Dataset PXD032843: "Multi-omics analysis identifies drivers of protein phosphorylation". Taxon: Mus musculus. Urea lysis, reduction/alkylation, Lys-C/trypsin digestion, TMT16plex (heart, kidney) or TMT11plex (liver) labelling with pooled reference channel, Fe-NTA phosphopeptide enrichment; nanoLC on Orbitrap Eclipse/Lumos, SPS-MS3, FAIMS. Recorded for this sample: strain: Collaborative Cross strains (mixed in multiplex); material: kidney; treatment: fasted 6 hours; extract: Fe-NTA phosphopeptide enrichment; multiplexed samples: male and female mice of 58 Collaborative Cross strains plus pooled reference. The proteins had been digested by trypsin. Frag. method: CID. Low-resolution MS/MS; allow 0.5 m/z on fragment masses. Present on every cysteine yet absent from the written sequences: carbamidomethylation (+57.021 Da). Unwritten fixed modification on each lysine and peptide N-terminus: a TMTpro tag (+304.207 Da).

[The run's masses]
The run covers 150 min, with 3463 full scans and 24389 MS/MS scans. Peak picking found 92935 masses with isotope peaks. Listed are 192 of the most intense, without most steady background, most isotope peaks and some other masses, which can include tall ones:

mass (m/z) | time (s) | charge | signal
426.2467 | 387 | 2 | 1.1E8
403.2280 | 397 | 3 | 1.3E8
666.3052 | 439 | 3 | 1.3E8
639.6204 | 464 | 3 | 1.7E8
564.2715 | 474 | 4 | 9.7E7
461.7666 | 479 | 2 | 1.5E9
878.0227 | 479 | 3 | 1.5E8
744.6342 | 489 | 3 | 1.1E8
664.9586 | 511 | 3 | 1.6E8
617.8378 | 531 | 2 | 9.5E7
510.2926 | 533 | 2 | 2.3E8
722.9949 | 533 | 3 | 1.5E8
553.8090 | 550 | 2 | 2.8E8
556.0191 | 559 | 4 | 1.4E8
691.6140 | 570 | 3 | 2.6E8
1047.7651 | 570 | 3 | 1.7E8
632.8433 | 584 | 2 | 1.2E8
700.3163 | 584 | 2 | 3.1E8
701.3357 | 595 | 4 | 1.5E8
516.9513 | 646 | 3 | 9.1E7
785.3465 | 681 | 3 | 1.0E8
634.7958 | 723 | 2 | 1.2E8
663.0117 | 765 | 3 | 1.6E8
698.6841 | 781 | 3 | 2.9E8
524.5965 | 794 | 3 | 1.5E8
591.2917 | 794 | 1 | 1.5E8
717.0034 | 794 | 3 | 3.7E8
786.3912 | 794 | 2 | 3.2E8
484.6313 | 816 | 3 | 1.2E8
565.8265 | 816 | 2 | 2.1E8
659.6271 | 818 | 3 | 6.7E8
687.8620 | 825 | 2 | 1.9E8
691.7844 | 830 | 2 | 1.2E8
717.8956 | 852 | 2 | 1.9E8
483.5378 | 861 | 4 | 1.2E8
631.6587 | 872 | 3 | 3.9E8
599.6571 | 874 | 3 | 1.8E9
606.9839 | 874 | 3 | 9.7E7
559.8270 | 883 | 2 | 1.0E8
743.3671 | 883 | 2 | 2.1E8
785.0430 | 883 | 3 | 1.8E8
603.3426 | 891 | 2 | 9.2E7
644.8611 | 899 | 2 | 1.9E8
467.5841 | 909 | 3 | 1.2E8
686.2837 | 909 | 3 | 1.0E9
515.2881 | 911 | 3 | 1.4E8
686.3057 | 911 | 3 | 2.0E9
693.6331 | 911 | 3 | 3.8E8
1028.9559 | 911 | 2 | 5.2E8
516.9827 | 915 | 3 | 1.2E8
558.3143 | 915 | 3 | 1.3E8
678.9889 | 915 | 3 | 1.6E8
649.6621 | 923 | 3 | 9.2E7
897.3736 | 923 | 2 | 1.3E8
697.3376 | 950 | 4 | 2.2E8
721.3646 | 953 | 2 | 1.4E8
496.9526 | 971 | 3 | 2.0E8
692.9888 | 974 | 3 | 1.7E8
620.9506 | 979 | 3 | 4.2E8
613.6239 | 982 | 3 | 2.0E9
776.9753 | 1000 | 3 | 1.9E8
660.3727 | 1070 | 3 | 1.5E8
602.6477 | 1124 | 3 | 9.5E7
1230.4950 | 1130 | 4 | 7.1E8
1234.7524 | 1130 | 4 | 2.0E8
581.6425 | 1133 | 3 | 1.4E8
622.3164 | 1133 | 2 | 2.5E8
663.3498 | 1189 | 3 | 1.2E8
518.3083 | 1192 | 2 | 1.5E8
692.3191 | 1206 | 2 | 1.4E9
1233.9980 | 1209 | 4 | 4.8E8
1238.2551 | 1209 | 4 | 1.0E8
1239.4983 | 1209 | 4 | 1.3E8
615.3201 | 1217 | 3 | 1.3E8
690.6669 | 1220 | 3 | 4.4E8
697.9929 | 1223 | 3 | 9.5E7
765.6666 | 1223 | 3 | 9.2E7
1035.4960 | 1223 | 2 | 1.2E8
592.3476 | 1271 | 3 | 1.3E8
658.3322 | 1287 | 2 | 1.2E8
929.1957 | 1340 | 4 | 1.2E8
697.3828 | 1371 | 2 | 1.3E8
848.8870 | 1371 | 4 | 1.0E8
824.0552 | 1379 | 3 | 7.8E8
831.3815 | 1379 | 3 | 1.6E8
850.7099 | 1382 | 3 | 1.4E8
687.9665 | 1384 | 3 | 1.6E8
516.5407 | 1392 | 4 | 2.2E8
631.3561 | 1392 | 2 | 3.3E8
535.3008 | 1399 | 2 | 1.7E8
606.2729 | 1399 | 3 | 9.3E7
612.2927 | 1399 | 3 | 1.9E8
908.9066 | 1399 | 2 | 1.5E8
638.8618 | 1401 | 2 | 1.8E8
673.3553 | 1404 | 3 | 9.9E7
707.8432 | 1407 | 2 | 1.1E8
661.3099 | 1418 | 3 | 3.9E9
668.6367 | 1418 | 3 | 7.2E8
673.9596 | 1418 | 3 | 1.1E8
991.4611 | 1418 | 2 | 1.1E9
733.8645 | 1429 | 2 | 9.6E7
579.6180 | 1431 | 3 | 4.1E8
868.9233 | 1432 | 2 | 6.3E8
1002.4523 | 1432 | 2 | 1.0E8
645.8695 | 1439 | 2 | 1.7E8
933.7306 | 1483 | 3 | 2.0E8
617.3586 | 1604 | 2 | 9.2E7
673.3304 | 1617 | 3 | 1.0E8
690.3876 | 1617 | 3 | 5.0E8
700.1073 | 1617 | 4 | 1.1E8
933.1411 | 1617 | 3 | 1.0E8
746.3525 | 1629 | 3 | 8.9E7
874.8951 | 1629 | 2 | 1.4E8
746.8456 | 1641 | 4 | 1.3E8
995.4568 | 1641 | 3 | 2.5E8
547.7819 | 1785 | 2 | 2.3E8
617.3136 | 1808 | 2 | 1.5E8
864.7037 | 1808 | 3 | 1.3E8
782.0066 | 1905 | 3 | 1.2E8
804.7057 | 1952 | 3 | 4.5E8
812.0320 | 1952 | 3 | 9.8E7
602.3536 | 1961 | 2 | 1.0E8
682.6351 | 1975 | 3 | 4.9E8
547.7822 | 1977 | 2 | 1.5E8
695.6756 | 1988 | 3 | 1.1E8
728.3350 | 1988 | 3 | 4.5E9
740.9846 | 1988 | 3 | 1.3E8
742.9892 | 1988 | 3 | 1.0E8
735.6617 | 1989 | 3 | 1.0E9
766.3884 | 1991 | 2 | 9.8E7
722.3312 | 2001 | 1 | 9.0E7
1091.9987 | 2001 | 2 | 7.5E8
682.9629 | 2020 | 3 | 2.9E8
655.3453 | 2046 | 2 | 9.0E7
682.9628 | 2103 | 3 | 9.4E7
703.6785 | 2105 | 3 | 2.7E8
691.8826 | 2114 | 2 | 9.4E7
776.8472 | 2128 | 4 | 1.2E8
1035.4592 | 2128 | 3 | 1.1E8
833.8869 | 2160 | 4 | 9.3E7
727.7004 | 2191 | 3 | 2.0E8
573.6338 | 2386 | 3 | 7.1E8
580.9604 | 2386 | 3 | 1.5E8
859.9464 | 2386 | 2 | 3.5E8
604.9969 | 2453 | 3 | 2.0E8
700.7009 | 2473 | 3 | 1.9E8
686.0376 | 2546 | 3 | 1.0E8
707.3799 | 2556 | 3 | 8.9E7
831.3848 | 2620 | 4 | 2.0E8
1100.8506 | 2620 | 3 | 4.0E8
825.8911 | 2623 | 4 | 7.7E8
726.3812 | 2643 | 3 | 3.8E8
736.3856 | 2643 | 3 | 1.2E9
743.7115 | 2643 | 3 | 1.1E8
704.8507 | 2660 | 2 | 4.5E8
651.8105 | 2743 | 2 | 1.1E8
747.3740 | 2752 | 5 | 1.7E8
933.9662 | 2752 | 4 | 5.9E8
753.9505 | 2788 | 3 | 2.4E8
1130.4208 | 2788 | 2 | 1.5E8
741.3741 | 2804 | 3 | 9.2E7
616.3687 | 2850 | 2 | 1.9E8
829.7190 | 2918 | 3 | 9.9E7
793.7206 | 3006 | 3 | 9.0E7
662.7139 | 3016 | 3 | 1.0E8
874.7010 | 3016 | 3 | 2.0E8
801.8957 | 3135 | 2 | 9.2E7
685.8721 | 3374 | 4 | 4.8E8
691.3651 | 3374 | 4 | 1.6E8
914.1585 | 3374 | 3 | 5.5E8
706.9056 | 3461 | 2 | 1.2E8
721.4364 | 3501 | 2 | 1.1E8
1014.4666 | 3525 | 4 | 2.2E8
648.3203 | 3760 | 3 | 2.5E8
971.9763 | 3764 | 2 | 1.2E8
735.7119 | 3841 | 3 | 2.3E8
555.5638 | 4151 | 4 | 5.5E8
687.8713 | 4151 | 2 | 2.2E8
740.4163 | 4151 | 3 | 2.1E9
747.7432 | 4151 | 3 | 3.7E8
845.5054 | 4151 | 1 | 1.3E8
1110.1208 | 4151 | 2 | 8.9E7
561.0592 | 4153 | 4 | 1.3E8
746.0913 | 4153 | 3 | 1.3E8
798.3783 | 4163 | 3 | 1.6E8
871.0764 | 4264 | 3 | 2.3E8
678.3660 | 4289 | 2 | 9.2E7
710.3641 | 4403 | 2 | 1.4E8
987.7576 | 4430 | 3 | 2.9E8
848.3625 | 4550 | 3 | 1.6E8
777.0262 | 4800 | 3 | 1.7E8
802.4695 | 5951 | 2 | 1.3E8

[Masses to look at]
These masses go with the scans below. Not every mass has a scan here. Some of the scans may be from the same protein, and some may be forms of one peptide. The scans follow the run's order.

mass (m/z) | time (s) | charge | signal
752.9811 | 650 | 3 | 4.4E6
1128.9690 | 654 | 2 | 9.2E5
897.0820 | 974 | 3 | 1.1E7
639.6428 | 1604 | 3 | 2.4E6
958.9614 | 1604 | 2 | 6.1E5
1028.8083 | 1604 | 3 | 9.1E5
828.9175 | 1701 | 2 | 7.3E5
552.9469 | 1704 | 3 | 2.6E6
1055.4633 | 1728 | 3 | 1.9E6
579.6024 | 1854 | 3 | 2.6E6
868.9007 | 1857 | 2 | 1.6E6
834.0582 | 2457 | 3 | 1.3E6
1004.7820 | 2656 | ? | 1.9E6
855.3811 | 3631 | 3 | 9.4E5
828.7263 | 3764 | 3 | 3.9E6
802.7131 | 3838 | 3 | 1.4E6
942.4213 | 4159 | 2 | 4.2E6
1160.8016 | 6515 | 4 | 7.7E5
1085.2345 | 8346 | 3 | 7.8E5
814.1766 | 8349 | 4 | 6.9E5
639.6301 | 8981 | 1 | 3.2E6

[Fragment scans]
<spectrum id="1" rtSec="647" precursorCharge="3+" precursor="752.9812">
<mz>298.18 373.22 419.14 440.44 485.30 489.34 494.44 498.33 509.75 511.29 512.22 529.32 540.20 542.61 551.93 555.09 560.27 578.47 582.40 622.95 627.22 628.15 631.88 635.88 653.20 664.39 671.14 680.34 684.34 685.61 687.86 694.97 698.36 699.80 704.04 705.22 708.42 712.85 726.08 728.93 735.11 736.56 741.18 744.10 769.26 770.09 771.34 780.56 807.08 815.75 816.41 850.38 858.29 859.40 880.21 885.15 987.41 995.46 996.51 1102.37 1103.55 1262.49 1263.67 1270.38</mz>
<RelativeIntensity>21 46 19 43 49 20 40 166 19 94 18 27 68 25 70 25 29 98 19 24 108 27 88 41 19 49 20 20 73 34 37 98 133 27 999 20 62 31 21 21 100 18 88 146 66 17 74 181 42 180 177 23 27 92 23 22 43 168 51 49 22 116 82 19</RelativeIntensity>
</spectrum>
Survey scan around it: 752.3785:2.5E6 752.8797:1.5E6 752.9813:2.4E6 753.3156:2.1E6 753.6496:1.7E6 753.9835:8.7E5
Marked peaks: 373.22 -> y3 | 540.20 -> y4 | 627.22 -> y5 | 698.36 -> y6 | 769.26 -> y7 | 995.46 -> y9 | 498.33 -> y9²⁺ | 578.47 -> y10²⁺ | 1270.38 -> y11 | 635.88 -> y11²⁺ | 744.10 -> y13²⁺ | 684.34 -> b3 | 771.34 -> b4 | 858.29 -> b5 | 987.41 -> b6 | 1102.37 -> b7 | 1262.49 -> b8 | 631.88 -> b8²⁺ | 780.56 -> b11²⁺ | 815.75 -> b12²⁺ | 859.40 -> b13²⁺ | 694.97 -> y13-H3PO4²⁺ | 850.38 -> b13-H2O²⁺ | 628.15 -> y5 M+1 | 770.09 -> y7 M+1 | 996.51 -> y9 M+1 | 1103.55 -> b7 M+1 | 1263.67 -> b8 M+1
Peptide: SYESSEDCPEAASS(ph)PTR
Confidence in the match: fairly high

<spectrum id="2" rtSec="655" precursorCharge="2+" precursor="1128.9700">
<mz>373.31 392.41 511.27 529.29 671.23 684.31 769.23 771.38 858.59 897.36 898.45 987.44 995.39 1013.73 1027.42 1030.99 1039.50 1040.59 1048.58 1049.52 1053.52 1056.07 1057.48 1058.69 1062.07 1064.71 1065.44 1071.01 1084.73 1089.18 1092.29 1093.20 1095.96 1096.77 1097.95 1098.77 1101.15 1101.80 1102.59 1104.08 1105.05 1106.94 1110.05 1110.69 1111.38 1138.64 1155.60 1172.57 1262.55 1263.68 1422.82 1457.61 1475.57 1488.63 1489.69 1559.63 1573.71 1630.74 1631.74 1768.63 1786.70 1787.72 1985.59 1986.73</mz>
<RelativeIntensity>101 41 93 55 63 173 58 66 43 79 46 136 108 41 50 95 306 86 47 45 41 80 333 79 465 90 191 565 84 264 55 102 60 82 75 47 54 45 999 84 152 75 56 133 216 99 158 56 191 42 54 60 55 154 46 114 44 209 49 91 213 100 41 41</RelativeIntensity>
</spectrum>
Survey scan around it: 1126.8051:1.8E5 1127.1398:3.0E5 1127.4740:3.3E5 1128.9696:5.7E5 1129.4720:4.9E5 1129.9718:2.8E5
The same neutral mass as scan 1, at another charge and at about the same time. The peaks in common include scan 1's b4, b5, b6, b7, b8, y3, y7 and y9.
Marked peaks: 373.31 -> y3 | 769.23 -> y7 | 995.39 -> y9 | 1155.60 -> y10 | 1573.71 -> y14 | 392.41 -> b1 | 684.31 -> b3 | 771.38 -> b4 | 858.59 -> b5 | 987.44 -> b6 | 1102.59 -> b7 | 1262.55 -> b8 | 1488.63 -> b10 | 1559.63 -> b11 | 1630.74 -> b12 | 529.29 -> y5-H3PO4 | 671.23 -> y7-H3PO4 | 897.36 -> y9-H3PO4 | 1057.48 -> y10-H3PO4 | 1172.57 -> y11-H3PO4 | 1475.57 -> y14-H3PO4 | 1786.70 -> b14-H3PO4 | 1263.68 -> b8 M+1 | 1489.69 -> b10 M+1 | 1631.74 -> b12 M+1 | 1787.72 -> b14-H3PO4 M+1
Peptide: SYESSEDCPEAASS(ph)PTR
Confidence in the match: fairly high
Could also be: SYESSEDCPEAAS(ph)SPTR [very low]

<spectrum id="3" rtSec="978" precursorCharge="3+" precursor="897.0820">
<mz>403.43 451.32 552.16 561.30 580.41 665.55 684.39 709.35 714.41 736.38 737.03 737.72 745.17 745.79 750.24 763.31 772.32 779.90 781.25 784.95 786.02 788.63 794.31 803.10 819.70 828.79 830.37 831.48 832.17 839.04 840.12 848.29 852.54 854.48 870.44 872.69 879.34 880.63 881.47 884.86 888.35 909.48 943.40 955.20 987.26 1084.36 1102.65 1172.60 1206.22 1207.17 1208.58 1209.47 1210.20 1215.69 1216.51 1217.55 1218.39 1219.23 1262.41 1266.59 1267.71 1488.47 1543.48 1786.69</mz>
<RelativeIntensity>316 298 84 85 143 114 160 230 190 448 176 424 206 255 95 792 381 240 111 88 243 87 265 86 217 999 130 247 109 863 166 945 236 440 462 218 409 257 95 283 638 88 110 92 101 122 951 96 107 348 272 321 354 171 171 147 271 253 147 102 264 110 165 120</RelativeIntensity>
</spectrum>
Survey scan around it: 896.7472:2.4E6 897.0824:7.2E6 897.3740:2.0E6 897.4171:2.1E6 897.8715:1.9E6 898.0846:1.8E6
Compared with scan 2, this peptide measures about 432.30 Da heavier. The peaks in common include that scan's b3, b6, b7, b8 and b10.
Marked peaks: 451.32 -> y1 | 403.43 -> y4²⁺ | 714.41 -> y10²⁺ | 794.31 -> y11²⁺ | 684.39 -> b3 | 987.26 -> b6 | 1102.65 -> b7 | 1262.41 -> b8 | 1488.47 -> b10 | 803.10 -> y12-H3PO4²⁺ | 1084.36 -> b7-H2O | 1786.69 -> b14-H3PO4 | 830.37 -> a5 | 665.55 -> y10-H3PO4²⁺ or y9²⁺
Peptide: SYESSEDCPEAASS(ph)PTRK
Confidence in the match: medium
Could also be: SYESSEDCPEAAS(ph)SPTRK [very low]

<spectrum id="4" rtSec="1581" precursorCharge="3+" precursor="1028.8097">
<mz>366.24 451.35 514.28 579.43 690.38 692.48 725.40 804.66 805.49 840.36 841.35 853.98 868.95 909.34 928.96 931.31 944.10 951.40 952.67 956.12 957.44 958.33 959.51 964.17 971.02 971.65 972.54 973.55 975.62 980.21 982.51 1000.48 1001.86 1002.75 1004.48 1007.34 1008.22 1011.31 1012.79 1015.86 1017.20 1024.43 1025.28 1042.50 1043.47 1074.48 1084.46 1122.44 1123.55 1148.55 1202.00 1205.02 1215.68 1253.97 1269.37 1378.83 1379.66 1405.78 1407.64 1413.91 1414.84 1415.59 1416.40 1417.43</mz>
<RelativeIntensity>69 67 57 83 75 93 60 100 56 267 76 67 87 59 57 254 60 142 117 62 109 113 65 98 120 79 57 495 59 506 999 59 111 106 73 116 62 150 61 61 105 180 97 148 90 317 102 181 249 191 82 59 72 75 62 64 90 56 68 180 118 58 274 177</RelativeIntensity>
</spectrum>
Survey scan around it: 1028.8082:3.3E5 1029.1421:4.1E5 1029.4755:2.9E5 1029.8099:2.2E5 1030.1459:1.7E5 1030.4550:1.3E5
Marked peaks: 451.35 -> y1 | 579.43 -> y2 | 692.48 -> y3 | 957.44 -> y5 | 1215.68 -> y7 | 1378.83 -> y8 | 868.95 -> y11²⁺ | 725.40 -> b3 | 840.36 -> b4 | 1007.34 -> b5 | 1122.44 -> b6 | 853.98 -> b11²⁺ | 1074.48 -> y15-H3PO4²⁺ | 909.34 -> b5-H3PO4 | 1024.43 -> b6-H3PO4 | 951.40 -> b13-H3PO4²⁺ | 1015.86 -> b14-H3PO4²⁺ | 1084.46 -> b15-H3PO4²⁺ | 1205.02 -> b17-H3PO4²⁺ | 841.35 -> b4 M+1 | 1008.22 -> b5 M+1 | 1025.28 -> b6-H3PO4 M+1
Peptide: YQEDS(ph)DPERSDYEEHQLQK
Confidence in the match: medium
Could also be: YQEDSDPERS(ph)DYEEHQLQK [very low]

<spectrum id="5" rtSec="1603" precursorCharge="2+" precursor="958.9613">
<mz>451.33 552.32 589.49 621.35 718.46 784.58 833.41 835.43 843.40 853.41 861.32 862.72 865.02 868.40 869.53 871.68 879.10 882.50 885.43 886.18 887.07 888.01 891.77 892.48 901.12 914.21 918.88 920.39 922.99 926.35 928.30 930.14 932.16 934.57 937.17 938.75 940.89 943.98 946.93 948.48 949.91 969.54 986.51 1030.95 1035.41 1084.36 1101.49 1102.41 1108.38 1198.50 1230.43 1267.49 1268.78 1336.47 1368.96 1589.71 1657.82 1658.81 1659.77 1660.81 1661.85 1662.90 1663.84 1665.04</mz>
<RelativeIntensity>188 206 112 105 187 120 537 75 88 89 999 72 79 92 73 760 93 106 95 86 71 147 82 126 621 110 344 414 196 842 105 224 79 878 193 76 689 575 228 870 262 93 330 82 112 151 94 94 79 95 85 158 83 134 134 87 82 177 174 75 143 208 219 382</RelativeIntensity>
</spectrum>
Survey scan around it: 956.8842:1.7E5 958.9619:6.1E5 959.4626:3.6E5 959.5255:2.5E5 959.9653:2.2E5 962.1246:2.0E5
Marked peaks: 451.33 -> y1 | 552.32 -> y2 | 882.50 -> y4 | 969.54 -> y5 | 1084.36 -> y6 | 589.49 -> b3 | 718.46 -> b4 | 833.41 -> b5 | 948.48 -> b6 | 1035.41 -> b7 | 1198.50 -> b8 | 621.35 -> y3-H3PO4 | 784.58 -> y4-H3PO4 | 986.51 -> y6-H3PO4 | 1101.49 -> y7-H3PO4 | 949.91 -> prec-H2O²⁺
Peptide: GNLEDDSYS(ph)TK
Confidence in the match: fairly high

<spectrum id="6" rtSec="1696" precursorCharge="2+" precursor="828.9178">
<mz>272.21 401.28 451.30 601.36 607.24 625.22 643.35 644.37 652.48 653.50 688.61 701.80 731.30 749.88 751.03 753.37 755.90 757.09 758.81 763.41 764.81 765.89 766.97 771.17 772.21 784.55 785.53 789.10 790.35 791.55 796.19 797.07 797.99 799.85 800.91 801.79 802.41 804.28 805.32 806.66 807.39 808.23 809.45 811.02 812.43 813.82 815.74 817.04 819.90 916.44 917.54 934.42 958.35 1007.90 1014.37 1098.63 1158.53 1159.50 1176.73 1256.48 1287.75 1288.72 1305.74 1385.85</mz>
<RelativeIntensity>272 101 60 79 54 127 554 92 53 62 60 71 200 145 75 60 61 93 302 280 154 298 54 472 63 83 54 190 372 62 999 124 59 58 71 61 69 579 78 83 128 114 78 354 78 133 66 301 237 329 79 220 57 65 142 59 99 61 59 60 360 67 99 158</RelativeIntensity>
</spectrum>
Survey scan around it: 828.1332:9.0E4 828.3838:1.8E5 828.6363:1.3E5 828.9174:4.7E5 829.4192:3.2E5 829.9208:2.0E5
Marked peaks: 272.21 -> y2 | 401.28 -> y3 | 643.35 -> y5 | 958.35 -> y8 | 1014.37 -> b6 | 1256.48 -> b8 | 1385.85 -> b9 | 625.22 -> y5-H2O | 1098.63 -> y10-H3PO4 | 601.36 -> b3-H3PO4 | 688.61 -> b4-H3PO4 | 916.44 -> b6-H3PO4 | 1158.53 -> b8-H3PO4 | 1287.75 -> b9-H3PO4 | 819.90 -> prec-H2O²⁺ | 644.37 -> y5 M+1 | 917.54 -> b6-H3PO4 M+1 | 1159.50 -> b8-H3PO4 M+1 | 1288.72 -> b9-H3PO4 M+1
Peptide: RAS(ph)SLDLEEPR
Confidence in the match: medium
Could also be: RASS(ph)LDLEEPR [very low]

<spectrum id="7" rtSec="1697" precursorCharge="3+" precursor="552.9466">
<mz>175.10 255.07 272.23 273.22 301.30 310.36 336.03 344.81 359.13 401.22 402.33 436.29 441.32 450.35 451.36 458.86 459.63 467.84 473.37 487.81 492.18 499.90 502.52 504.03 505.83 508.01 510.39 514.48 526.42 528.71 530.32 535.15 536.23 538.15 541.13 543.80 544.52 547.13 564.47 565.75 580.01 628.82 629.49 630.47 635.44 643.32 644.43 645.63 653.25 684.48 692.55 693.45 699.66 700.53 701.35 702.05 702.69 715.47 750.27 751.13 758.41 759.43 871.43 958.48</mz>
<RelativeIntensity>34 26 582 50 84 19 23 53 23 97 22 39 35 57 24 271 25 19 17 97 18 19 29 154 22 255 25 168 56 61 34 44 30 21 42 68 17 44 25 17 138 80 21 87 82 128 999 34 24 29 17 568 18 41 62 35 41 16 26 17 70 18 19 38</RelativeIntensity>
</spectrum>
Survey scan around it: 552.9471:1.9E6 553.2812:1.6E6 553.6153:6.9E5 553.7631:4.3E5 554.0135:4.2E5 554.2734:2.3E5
Marked peaks: 175.10 -> y1 | 272.23 -> y2 | 401.22 -> y3 | 530.32 -> y4 | 643.32 -> y5 | 758.41 -> y6 | 871.43 -> y7 | 436.29 -> y7²⁺ | 958.48 -> y8 | 450.35 -> b5²⁺ | 508.01 -> b6²⁺ | 564.47 -> b7²⁺ | 628.82 -> b8²⁺ | 693.45 -> b9²⁺ | 301.30 -> b3-H3PO4²⁺ | 344.81 -> b4-H3PO4²⁺ | 458.86 -> b6-H3PO4²⁺ | 580.01 -> b8-H3PO4²⁺ | 644.43 -> b9-H3PO4²⁺ | 514.48 -> y9-H3PO4²⁺ or b2-H2O | 402.33 -> y3 M+1 | 759.43 -> y6 M+1
Peptide: RAS(ph)SLDLEEPR
Confidence in the match: fairly high
Could also be: RASS(ph)LDLEEPR [very low]

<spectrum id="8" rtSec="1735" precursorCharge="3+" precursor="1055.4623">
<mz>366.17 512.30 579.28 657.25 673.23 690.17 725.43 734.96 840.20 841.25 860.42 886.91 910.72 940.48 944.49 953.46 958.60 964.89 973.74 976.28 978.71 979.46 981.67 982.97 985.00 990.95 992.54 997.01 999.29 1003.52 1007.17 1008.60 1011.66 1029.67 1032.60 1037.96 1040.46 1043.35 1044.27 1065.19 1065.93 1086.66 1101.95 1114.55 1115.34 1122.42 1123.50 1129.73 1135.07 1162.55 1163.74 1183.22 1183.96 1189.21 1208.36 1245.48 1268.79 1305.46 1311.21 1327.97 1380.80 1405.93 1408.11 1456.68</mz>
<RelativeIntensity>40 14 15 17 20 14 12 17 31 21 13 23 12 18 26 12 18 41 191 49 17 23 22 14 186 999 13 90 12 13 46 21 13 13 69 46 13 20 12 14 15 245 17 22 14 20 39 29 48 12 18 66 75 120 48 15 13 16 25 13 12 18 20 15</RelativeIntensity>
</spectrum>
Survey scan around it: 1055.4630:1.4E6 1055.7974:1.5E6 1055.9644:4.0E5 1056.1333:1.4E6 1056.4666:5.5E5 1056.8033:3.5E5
Marked peaks: 1086.66 -> y6 | 973.74 -> y12²⁺ | 840.20 -> b4 | 1007.17 -> b5 | 990.95 -> b13-H3PO4²⁺ | 841.25 -> b4 M+1
Peptide: YQEDS(ph)DPERS(ph)DYEEHQLQK
Confidence in the match: medium
Could also be: YQEDS(ph)DPERSDY(ph)EEHQLQK [very low]

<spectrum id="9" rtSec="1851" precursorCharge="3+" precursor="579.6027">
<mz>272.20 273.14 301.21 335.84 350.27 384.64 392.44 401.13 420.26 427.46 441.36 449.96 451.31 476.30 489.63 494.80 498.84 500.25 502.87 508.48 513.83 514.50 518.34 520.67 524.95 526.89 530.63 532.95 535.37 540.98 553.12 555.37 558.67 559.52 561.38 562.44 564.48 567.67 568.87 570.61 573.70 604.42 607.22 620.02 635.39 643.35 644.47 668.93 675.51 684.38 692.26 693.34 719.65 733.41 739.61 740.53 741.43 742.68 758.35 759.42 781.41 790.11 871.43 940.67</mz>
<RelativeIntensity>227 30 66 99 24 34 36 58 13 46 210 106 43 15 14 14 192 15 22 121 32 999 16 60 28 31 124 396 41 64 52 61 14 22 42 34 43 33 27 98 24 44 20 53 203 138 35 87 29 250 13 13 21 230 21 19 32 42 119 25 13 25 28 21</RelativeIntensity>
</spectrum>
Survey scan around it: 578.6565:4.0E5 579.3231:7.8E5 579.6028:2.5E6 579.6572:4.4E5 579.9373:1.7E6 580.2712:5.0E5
Against scan 7, the neutral mass is about 79.97 Da heavier. Shared peaks include that scan's y2, y3, y5, y6 and y7. Moved by the same mass, divided by the ion's charge: scan 7's b7²⁺ to 604.42, b8²⁺ to 668.93.
Marked peaks: 272.20 -> y2 | 401.13 -> y3 | 643.35 -> y5 | 758.35 -> y6 | 871.43 -> y7 | 604.42 -> b7²⁺ | 668.93 -> b8²⁺ | 514.50 -> b2-H2O | 301.21 -> b3-H3PO4²⁺ | 384.64 -> b4-H3PO4²⁺ | 441.36 -> b5-H3PO4²⁺ | 498.84 -> b6-H3PO4²⁺ | 555.37 -> b7-H3PO4²⁺ | 620.02 -> b8-H3PO4²⁺ | 684.38 -> b9-H3PO4²⁺ | 644.47 -> y5 M+1 | 759.42 -> y6 M+1
Peptide: RAS(ph)S(ph)LDLEEPR
Confidence in the match: high

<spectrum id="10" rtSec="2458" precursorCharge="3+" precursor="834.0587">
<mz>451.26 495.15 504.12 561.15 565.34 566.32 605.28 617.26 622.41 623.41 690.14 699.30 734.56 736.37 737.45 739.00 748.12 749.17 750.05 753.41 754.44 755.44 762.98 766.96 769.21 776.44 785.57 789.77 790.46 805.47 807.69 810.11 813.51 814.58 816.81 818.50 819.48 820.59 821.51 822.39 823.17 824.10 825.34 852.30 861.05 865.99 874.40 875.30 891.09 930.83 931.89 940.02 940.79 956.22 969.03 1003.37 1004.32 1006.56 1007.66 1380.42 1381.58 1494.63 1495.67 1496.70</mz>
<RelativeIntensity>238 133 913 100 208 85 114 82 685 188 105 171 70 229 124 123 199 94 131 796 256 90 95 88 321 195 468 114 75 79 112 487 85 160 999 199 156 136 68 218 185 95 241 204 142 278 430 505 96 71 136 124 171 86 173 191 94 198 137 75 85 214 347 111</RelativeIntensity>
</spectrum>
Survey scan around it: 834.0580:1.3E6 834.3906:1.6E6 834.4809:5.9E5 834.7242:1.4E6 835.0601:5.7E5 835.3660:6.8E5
Marked peaks: 451.26 -> y1 | 565.34 -> y2 | 622.41 -> y3 | 753.41 -> y4 | 1006.56 -> y7 | 1003.37 -> b6 | 1380.42 -> b9 | 1494.63 -> b10 | 748.12 -> b10²⁺ | 940.02 -> b14²⁺ | 736.37 -> y4-NH3 | 776.44 -> b5-H3PO4 | 739.00 -> b10-H2O²⁺ | 891.09 -> b14-H3PO4²⁺ | 930.83 -> b14-H2O²⁺ | 699.30 -> y10²⁺ or b10-H3PO4²⁺ | 825.34 -> b13-H3PO4²⁺ or b12²⁺ | 874.40 -> b5 or b13²⁺ | 566.32 -> y2 M+1 | 623.41 -> y3 M+1 | 737.45 -> y4-NH3 M+1 | 754.44 -> y4 M+1 | 1004.32 -> b6 M+1 | 1007.66 -> y7 M+1
Peptide: SDS(ph)SLETM(ox)ENPGVMGNK
Confidence in the match: low
Could also be: SDSS(ph)LETM(ox)ENPGVMGNK [low]; S(ph)DSSLETM(ox)ENPGVMGNK [very low]

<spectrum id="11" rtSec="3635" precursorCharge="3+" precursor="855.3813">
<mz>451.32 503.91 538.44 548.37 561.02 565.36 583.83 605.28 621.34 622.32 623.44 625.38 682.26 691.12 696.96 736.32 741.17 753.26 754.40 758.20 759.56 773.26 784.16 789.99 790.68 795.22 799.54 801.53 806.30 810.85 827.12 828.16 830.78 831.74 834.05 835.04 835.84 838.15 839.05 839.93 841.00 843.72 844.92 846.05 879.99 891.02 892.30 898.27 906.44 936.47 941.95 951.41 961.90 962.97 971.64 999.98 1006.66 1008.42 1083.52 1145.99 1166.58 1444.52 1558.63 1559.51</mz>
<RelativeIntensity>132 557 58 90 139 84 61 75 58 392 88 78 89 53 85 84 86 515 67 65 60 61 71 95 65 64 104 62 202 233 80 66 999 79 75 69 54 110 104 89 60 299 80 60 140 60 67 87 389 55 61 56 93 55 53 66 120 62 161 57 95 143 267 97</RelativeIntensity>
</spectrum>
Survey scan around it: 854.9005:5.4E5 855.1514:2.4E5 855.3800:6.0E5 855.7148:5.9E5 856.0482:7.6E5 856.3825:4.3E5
Marked peaks: 451.32 -> y1 | 565.36 -> y2 | 622.32 -> y3 | 753.26 -> y4 | 1006.66 -> y7 | 503.91 -> y7²⁺ | 561.02 -> y8²⁺ | 625.38 -> y9²⁺ | 691.12 -> y10²⁺ | 741.17 -> y11²⁺ | 806.30 -> y12²⁺ | 1083.52 -> b6 | 1444.52 -> b9 | 1558.63 -> b10 | 906.44 -> b13²⁺ | 548.37 -> y2-NH3 | 605.28 -> y3-NH3 | 736.32 -> y4-NH3 | 936.47 -> b5-H2O | 1166.58 -> b7-H2O | 951.41 -> b15-H3PO4²⁺ | 1008.42 -> b16-H3PO4²⁺ | 623.44 -> y3 M+1 | 754.40 -> y4 M+1 | 1559.51 -> b10 M+1
Peptide: SDS(ph)S(ph)LETMENPGVMGNK
Confidence in the match: medium
Could also be: S(ph)DSS(ph)LETMENPGVMGNK [very low]

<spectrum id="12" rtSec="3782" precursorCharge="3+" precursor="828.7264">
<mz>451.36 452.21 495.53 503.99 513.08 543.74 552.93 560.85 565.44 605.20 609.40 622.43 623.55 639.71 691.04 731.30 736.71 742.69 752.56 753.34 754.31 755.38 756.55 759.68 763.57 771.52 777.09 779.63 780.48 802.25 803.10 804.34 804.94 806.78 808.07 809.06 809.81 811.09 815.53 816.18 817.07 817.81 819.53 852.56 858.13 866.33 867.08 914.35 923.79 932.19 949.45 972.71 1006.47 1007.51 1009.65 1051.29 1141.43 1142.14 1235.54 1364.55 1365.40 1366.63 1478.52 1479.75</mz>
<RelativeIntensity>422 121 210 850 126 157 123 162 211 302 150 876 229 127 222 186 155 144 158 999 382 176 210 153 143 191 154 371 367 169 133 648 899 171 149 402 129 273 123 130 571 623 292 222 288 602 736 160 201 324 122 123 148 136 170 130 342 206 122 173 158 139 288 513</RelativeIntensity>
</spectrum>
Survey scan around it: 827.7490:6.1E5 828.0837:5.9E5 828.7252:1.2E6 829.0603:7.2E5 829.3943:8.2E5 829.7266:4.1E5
Marked peaks: 451.36 -> y1 | 565.44 -> y2 | 622.43 -> y3 | 753.34 -> y4 | 852.56 -> y5 | 503.99 -> y7²⁺ | 560.85 -> y8²⁺ | 1235.54 -> b8 | 1364.55 -> b9 | 1478.52 -> b10 | 817.07 -> b12²⁺ | 866.33 -> b13²⁺ | 932.19 -> b14²⁺ | 609.40 -> b8-H2O²⁺ | 779.63 -> b11-H2O²⁺ | 808.07 -> b12-H2O²⁺ | 691.04 -> y10²⁺ or b10-H3PO4²⁺ | 1006.47 -> y7 or b7-H3PO4 | 452.21 -> y1 M+1 | 623.55 -> y3 M+1 | 754.31 -> y4 M+1 | 1365.40 -> b9 M+1
Peptide: SDSS(ph)LETMENPGVMGNK
Confidence in the match: low
Could also be: SDS(ph)SLETMENPGVMGNK [low]; SDSSLET(ph)MENPGVMGNK [very low]; S(ph)DSSLETMENPGVMGNK [very low]

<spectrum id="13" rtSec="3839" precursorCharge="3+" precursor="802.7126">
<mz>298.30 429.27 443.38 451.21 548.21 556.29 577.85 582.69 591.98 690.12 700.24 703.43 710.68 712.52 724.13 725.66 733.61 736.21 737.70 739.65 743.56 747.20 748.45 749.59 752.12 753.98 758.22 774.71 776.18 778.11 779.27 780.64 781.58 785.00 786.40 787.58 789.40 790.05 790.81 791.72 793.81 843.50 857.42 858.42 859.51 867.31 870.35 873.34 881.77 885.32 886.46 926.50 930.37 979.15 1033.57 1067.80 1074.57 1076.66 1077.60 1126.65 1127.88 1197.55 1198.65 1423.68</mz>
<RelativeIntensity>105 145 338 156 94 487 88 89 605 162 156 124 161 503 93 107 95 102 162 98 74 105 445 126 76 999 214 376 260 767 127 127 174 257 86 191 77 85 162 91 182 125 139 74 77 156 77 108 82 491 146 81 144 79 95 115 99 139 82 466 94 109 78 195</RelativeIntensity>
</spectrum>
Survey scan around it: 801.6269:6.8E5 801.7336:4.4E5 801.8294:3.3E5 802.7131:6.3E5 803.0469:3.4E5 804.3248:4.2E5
Marked peaks: 748.45 -> b4 | 885.32 -> b5 | 443.38 -> b5²⁺ | 556.29 -> b7²⁺ | 690.12 -> b10²⁺ | 733.61 -> b11²⁺ | 870.35 -> b13²⁺ | 926.50 -> b14²⁺ | 843.50 -> y8-H3PO4 | 1197.55 -> y12-H3PO4 | 1423.68 -> y14-H3PO4 | 1067.80 -> b18-H3PO4²⁺ | 857.42 -> a5 | 591.98 -> b8²⁺ or y16³⁺ | 712.52 -> y14-H3PO4²⁺ or y13²⁺ | 749.59 -> b4 M+1 | 886.46 -> b5 M+1 | 1198.65 -> y12-H3PO4 M+1
Peptide: ACPDHPEAPVSWSLGGVS(ph)R
Confidence in the match: medium
Could also be: ACPDHPEAPVSWS(ph)LGGVSR [very low]

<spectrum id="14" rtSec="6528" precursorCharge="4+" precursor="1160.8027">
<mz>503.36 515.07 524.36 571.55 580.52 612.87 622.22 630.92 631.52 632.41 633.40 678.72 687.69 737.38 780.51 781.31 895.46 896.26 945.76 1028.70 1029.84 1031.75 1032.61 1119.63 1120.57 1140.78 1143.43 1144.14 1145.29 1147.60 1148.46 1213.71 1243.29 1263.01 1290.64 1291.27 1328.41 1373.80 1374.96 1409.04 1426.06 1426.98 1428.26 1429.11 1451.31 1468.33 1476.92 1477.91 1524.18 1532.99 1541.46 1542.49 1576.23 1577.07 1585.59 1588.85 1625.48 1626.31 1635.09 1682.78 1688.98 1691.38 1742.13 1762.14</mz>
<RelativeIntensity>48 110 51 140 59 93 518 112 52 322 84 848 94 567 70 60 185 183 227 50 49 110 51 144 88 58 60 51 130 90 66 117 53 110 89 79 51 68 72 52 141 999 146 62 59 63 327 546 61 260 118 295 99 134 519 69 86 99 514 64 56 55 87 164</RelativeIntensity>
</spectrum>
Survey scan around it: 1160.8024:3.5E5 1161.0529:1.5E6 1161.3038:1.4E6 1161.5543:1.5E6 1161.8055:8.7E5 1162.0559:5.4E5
Marked peaks: 1119.63 -> y10 | 1031.75 -> y18²⁺ | 1263.01 -> y22²⁺ | 1426.06 -> y25²⁺ | 1476.92 -> y26²⁺ | 1541.46 -> y27²⁺ | 503.36 -> b2 | 632.41 -> b3 | 630.92 -> b9²⁺ | 687.69 -> b10²⁺ | 1688.98 -> b13 | 1290.64 -> b21²⁺ | 1682.78 -> y15-H2O | 1585.59 -> y29-H3PO4²⁺ | 1625.48 -> y29-H2O²⁺ | 1028.70 -> b7-H2O | 633.40 -> b3 M+1 | 1120.57 -> y10 M+1
Peptide: VVEPSETLTIVSETPTEVHPEPS(ph)PSTMDFPESSTTDVQR
Confidence in the match: low
Could also be: VVEPSETLTIVSETPTEVHPEPSPS(ph)TMDFPESSTTDVQR [very low]; VVEPSETLTIVSETPTEVHPEPSPST(ph)MDFPESSTTDVQR [very low]

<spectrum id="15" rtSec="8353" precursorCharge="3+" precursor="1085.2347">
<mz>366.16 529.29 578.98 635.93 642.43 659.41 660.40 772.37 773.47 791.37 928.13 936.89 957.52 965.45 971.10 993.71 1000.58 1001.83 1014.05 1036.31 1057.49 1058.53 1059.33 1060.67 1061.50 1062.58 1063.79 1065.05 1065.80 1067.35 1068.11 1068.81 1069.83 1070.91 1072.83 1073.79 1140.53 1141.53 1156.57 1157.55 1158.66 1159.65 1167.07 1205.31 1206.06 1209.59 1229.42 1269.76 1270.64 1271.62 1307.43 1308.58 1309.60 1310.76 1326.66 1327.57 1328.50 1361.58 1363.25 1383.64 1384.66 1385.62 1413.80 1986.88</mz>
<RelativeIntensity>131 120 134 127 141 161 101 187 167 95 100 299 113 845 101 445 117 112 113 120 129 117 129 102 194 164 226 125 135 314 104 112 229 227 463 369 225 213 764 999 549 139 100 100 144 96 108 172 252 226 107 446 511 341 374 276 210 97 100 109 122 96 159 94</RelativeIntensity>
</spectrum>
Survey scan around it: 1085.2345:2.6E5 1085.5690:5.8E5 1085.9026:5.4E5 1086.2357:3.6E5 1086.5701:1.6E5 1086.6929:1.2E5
Marked peaks: 529.29 -> y5 | 642.43 -> y6 | 1059.33 -> y10 | 1156.57 -> y11 | 578.98 -> y11²⁺ | 1269.76 -> y12 | 1014.05 -> y19²⁺ | 1057.49 -> y20²⁺ | 1140.53 -> b7 | 1326.66 -> b9 | 1383.64 -> b10 | 936.89 -> b14²⁺ | 1363.25 -> b22²⁺ | 1209.59 -> b8-H2O | 1308.58 -> b9-H2O | 1309.60 -> b9-NH3 | 1000.58 -> b16-H3PO4²⁺ | 1310.76 -> b9-NH3 M+1 | 1327.57 -> b9 M+1
Peptide: QLANS(ph)LESVGPIDYILPSCGIIVSAPR
Confidence in the match: fairly high

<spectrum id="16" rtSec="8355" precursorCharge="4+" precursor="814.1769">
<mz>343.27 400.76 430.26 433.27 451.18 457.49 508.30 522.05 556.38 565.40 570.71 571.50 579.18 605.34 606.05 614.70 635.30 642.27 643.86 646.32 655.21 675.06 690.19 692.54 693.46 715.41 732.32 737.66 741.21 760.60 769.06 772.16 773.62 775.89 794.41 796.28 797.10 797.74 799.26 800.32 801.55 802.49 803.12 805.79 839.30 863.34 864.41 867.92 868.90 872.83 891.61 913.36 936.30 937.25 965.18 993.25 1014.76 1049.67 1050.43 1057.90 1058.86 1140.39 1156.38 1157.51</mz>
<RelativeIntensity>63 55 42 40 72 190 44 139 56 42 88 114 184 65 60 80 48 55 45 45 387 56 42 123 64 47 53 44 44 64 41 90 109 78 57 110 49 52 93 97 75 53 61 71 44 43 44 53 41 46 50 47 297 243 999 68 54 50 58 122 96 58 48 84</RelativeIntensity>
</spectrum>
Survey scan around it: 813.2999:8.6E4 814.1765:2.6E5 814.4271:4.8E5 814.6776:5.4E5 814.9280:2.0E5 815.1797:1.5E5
The same neutral mass as scan 15, in a different charge state and at about the same time. The peaks in common include scan 15's y6, y11²⁺ and y20²⁺.
Marked peaks: 343.27 -> y3 | 430.26 -> y4 | 642.27 -> y6 | 579.18 -> y11²⁺ | 773.62 -> y14²⁺ | 1057.90 -> y20²⁺ | 433.27 -> b1 | 800.32 -> b5-H3PO4 | 457.49 -> b6-H3PO4²⁺ | 936.30 -> y17²⁺ or b14²⁺
Peptide: QLANS(ph)LESVGPIDYILPSCGIIVSAPR
Confidence in the match: fairly high

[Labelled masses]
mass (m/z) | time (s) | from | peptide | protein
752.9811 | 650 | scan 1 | SYESSEDCPEAASS(ph)PTR | Alkbh5
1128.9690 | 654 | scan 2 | SYESSEDCPEAASS(ph)PTR (site uncertain) | Alkbh5
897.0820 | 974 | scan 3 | SYESSEDCPEAASS(ph)PTRK (site uncertain) | Alkbh5
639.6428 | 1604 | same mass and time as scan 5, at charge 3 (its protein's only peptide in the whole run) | GNLEDDSYS(ph)TK | Steap1 (rests on one peptide)
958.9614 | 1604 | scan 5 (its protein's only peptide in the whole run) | GNLEDDSYS(ph)TK | Steap1 (rests on one peptide)
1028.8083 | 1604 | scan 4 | YQEDS(ph)DPERSDYEEHQLQK (site uncertain) | Alkbh5
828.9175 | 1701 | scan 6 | RAS(ph)SLDLEEPR (site uncertain) | Sh3tc1
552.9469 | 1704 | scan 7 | RAS(ph)SLDLEEPR (site uncertain) | Sh3tc1
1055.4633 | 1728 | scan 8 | YQEDS(ph)DPERS(ph)DYEEHQLQK (site uncertain) | Alkbh5
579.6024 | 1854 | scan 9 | RAS(ph)S(ph)LDLEEPR | Sh3tc1
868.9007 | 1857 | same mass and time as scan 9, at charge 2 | RAS(ph)S(ph)LDLEEPR | Sh3tc1
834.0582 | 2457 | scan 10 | SDS(ph)SLETM(ox)ENPGVMGNK (site uncertain) | Inpp5f
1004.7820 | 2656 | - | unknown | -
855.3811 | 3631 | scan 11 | SDS(ph)S(ph)LETMENPGVMGNK (site uncertain) | Inpp5f
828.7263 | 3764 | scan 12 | SDSS(ph)LETMENPGVMGNK (site uncertain) | Inpp5f
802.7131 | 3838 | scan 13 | ACPDHPEAPVSWSLGGVS(ph)R (site uncertain) | Sh3tc1
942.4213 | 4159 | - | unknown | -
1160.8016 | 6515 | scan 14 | VVEPSETLTIVSETPTEVHPEPS(ph)PSTMDFPESSTTDVQR (only a guess) | Son, if the peptide is right
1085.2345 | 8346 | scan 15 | QLANS(ph)LESVGPIDYILPSCGIIVSAPR | Inpp5f
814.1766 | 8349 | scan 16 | QLANS(ph)LESVGPIDYILPSCGIIVSAPR | Inpp5f
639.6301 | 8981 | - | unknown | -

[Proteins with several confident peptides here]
- Scans 1, 2, 3, 4 and 8: 3 peptides of RNA demethylase ALKBH5 (Alkbh5, Q3TSG4). These scans cover residues 61-79 and 372-389 of its 395 residues.
- Scans 6, 7, 9 and 13: 2 peptides of SH3 domain and tetratricopeptide repeats 1 (Sh3tc1, G3X9F6). These scans cover residues 460-489 of its 1346 residues.
- Scans 10, 11, 12, 15 and 16: 2 peptides of Phosphatidylinositide phosphatase SAC2 (Inpp5f, Q8CDA1). These scans cover residues 827-843 and 875-901 of its 1132 residues.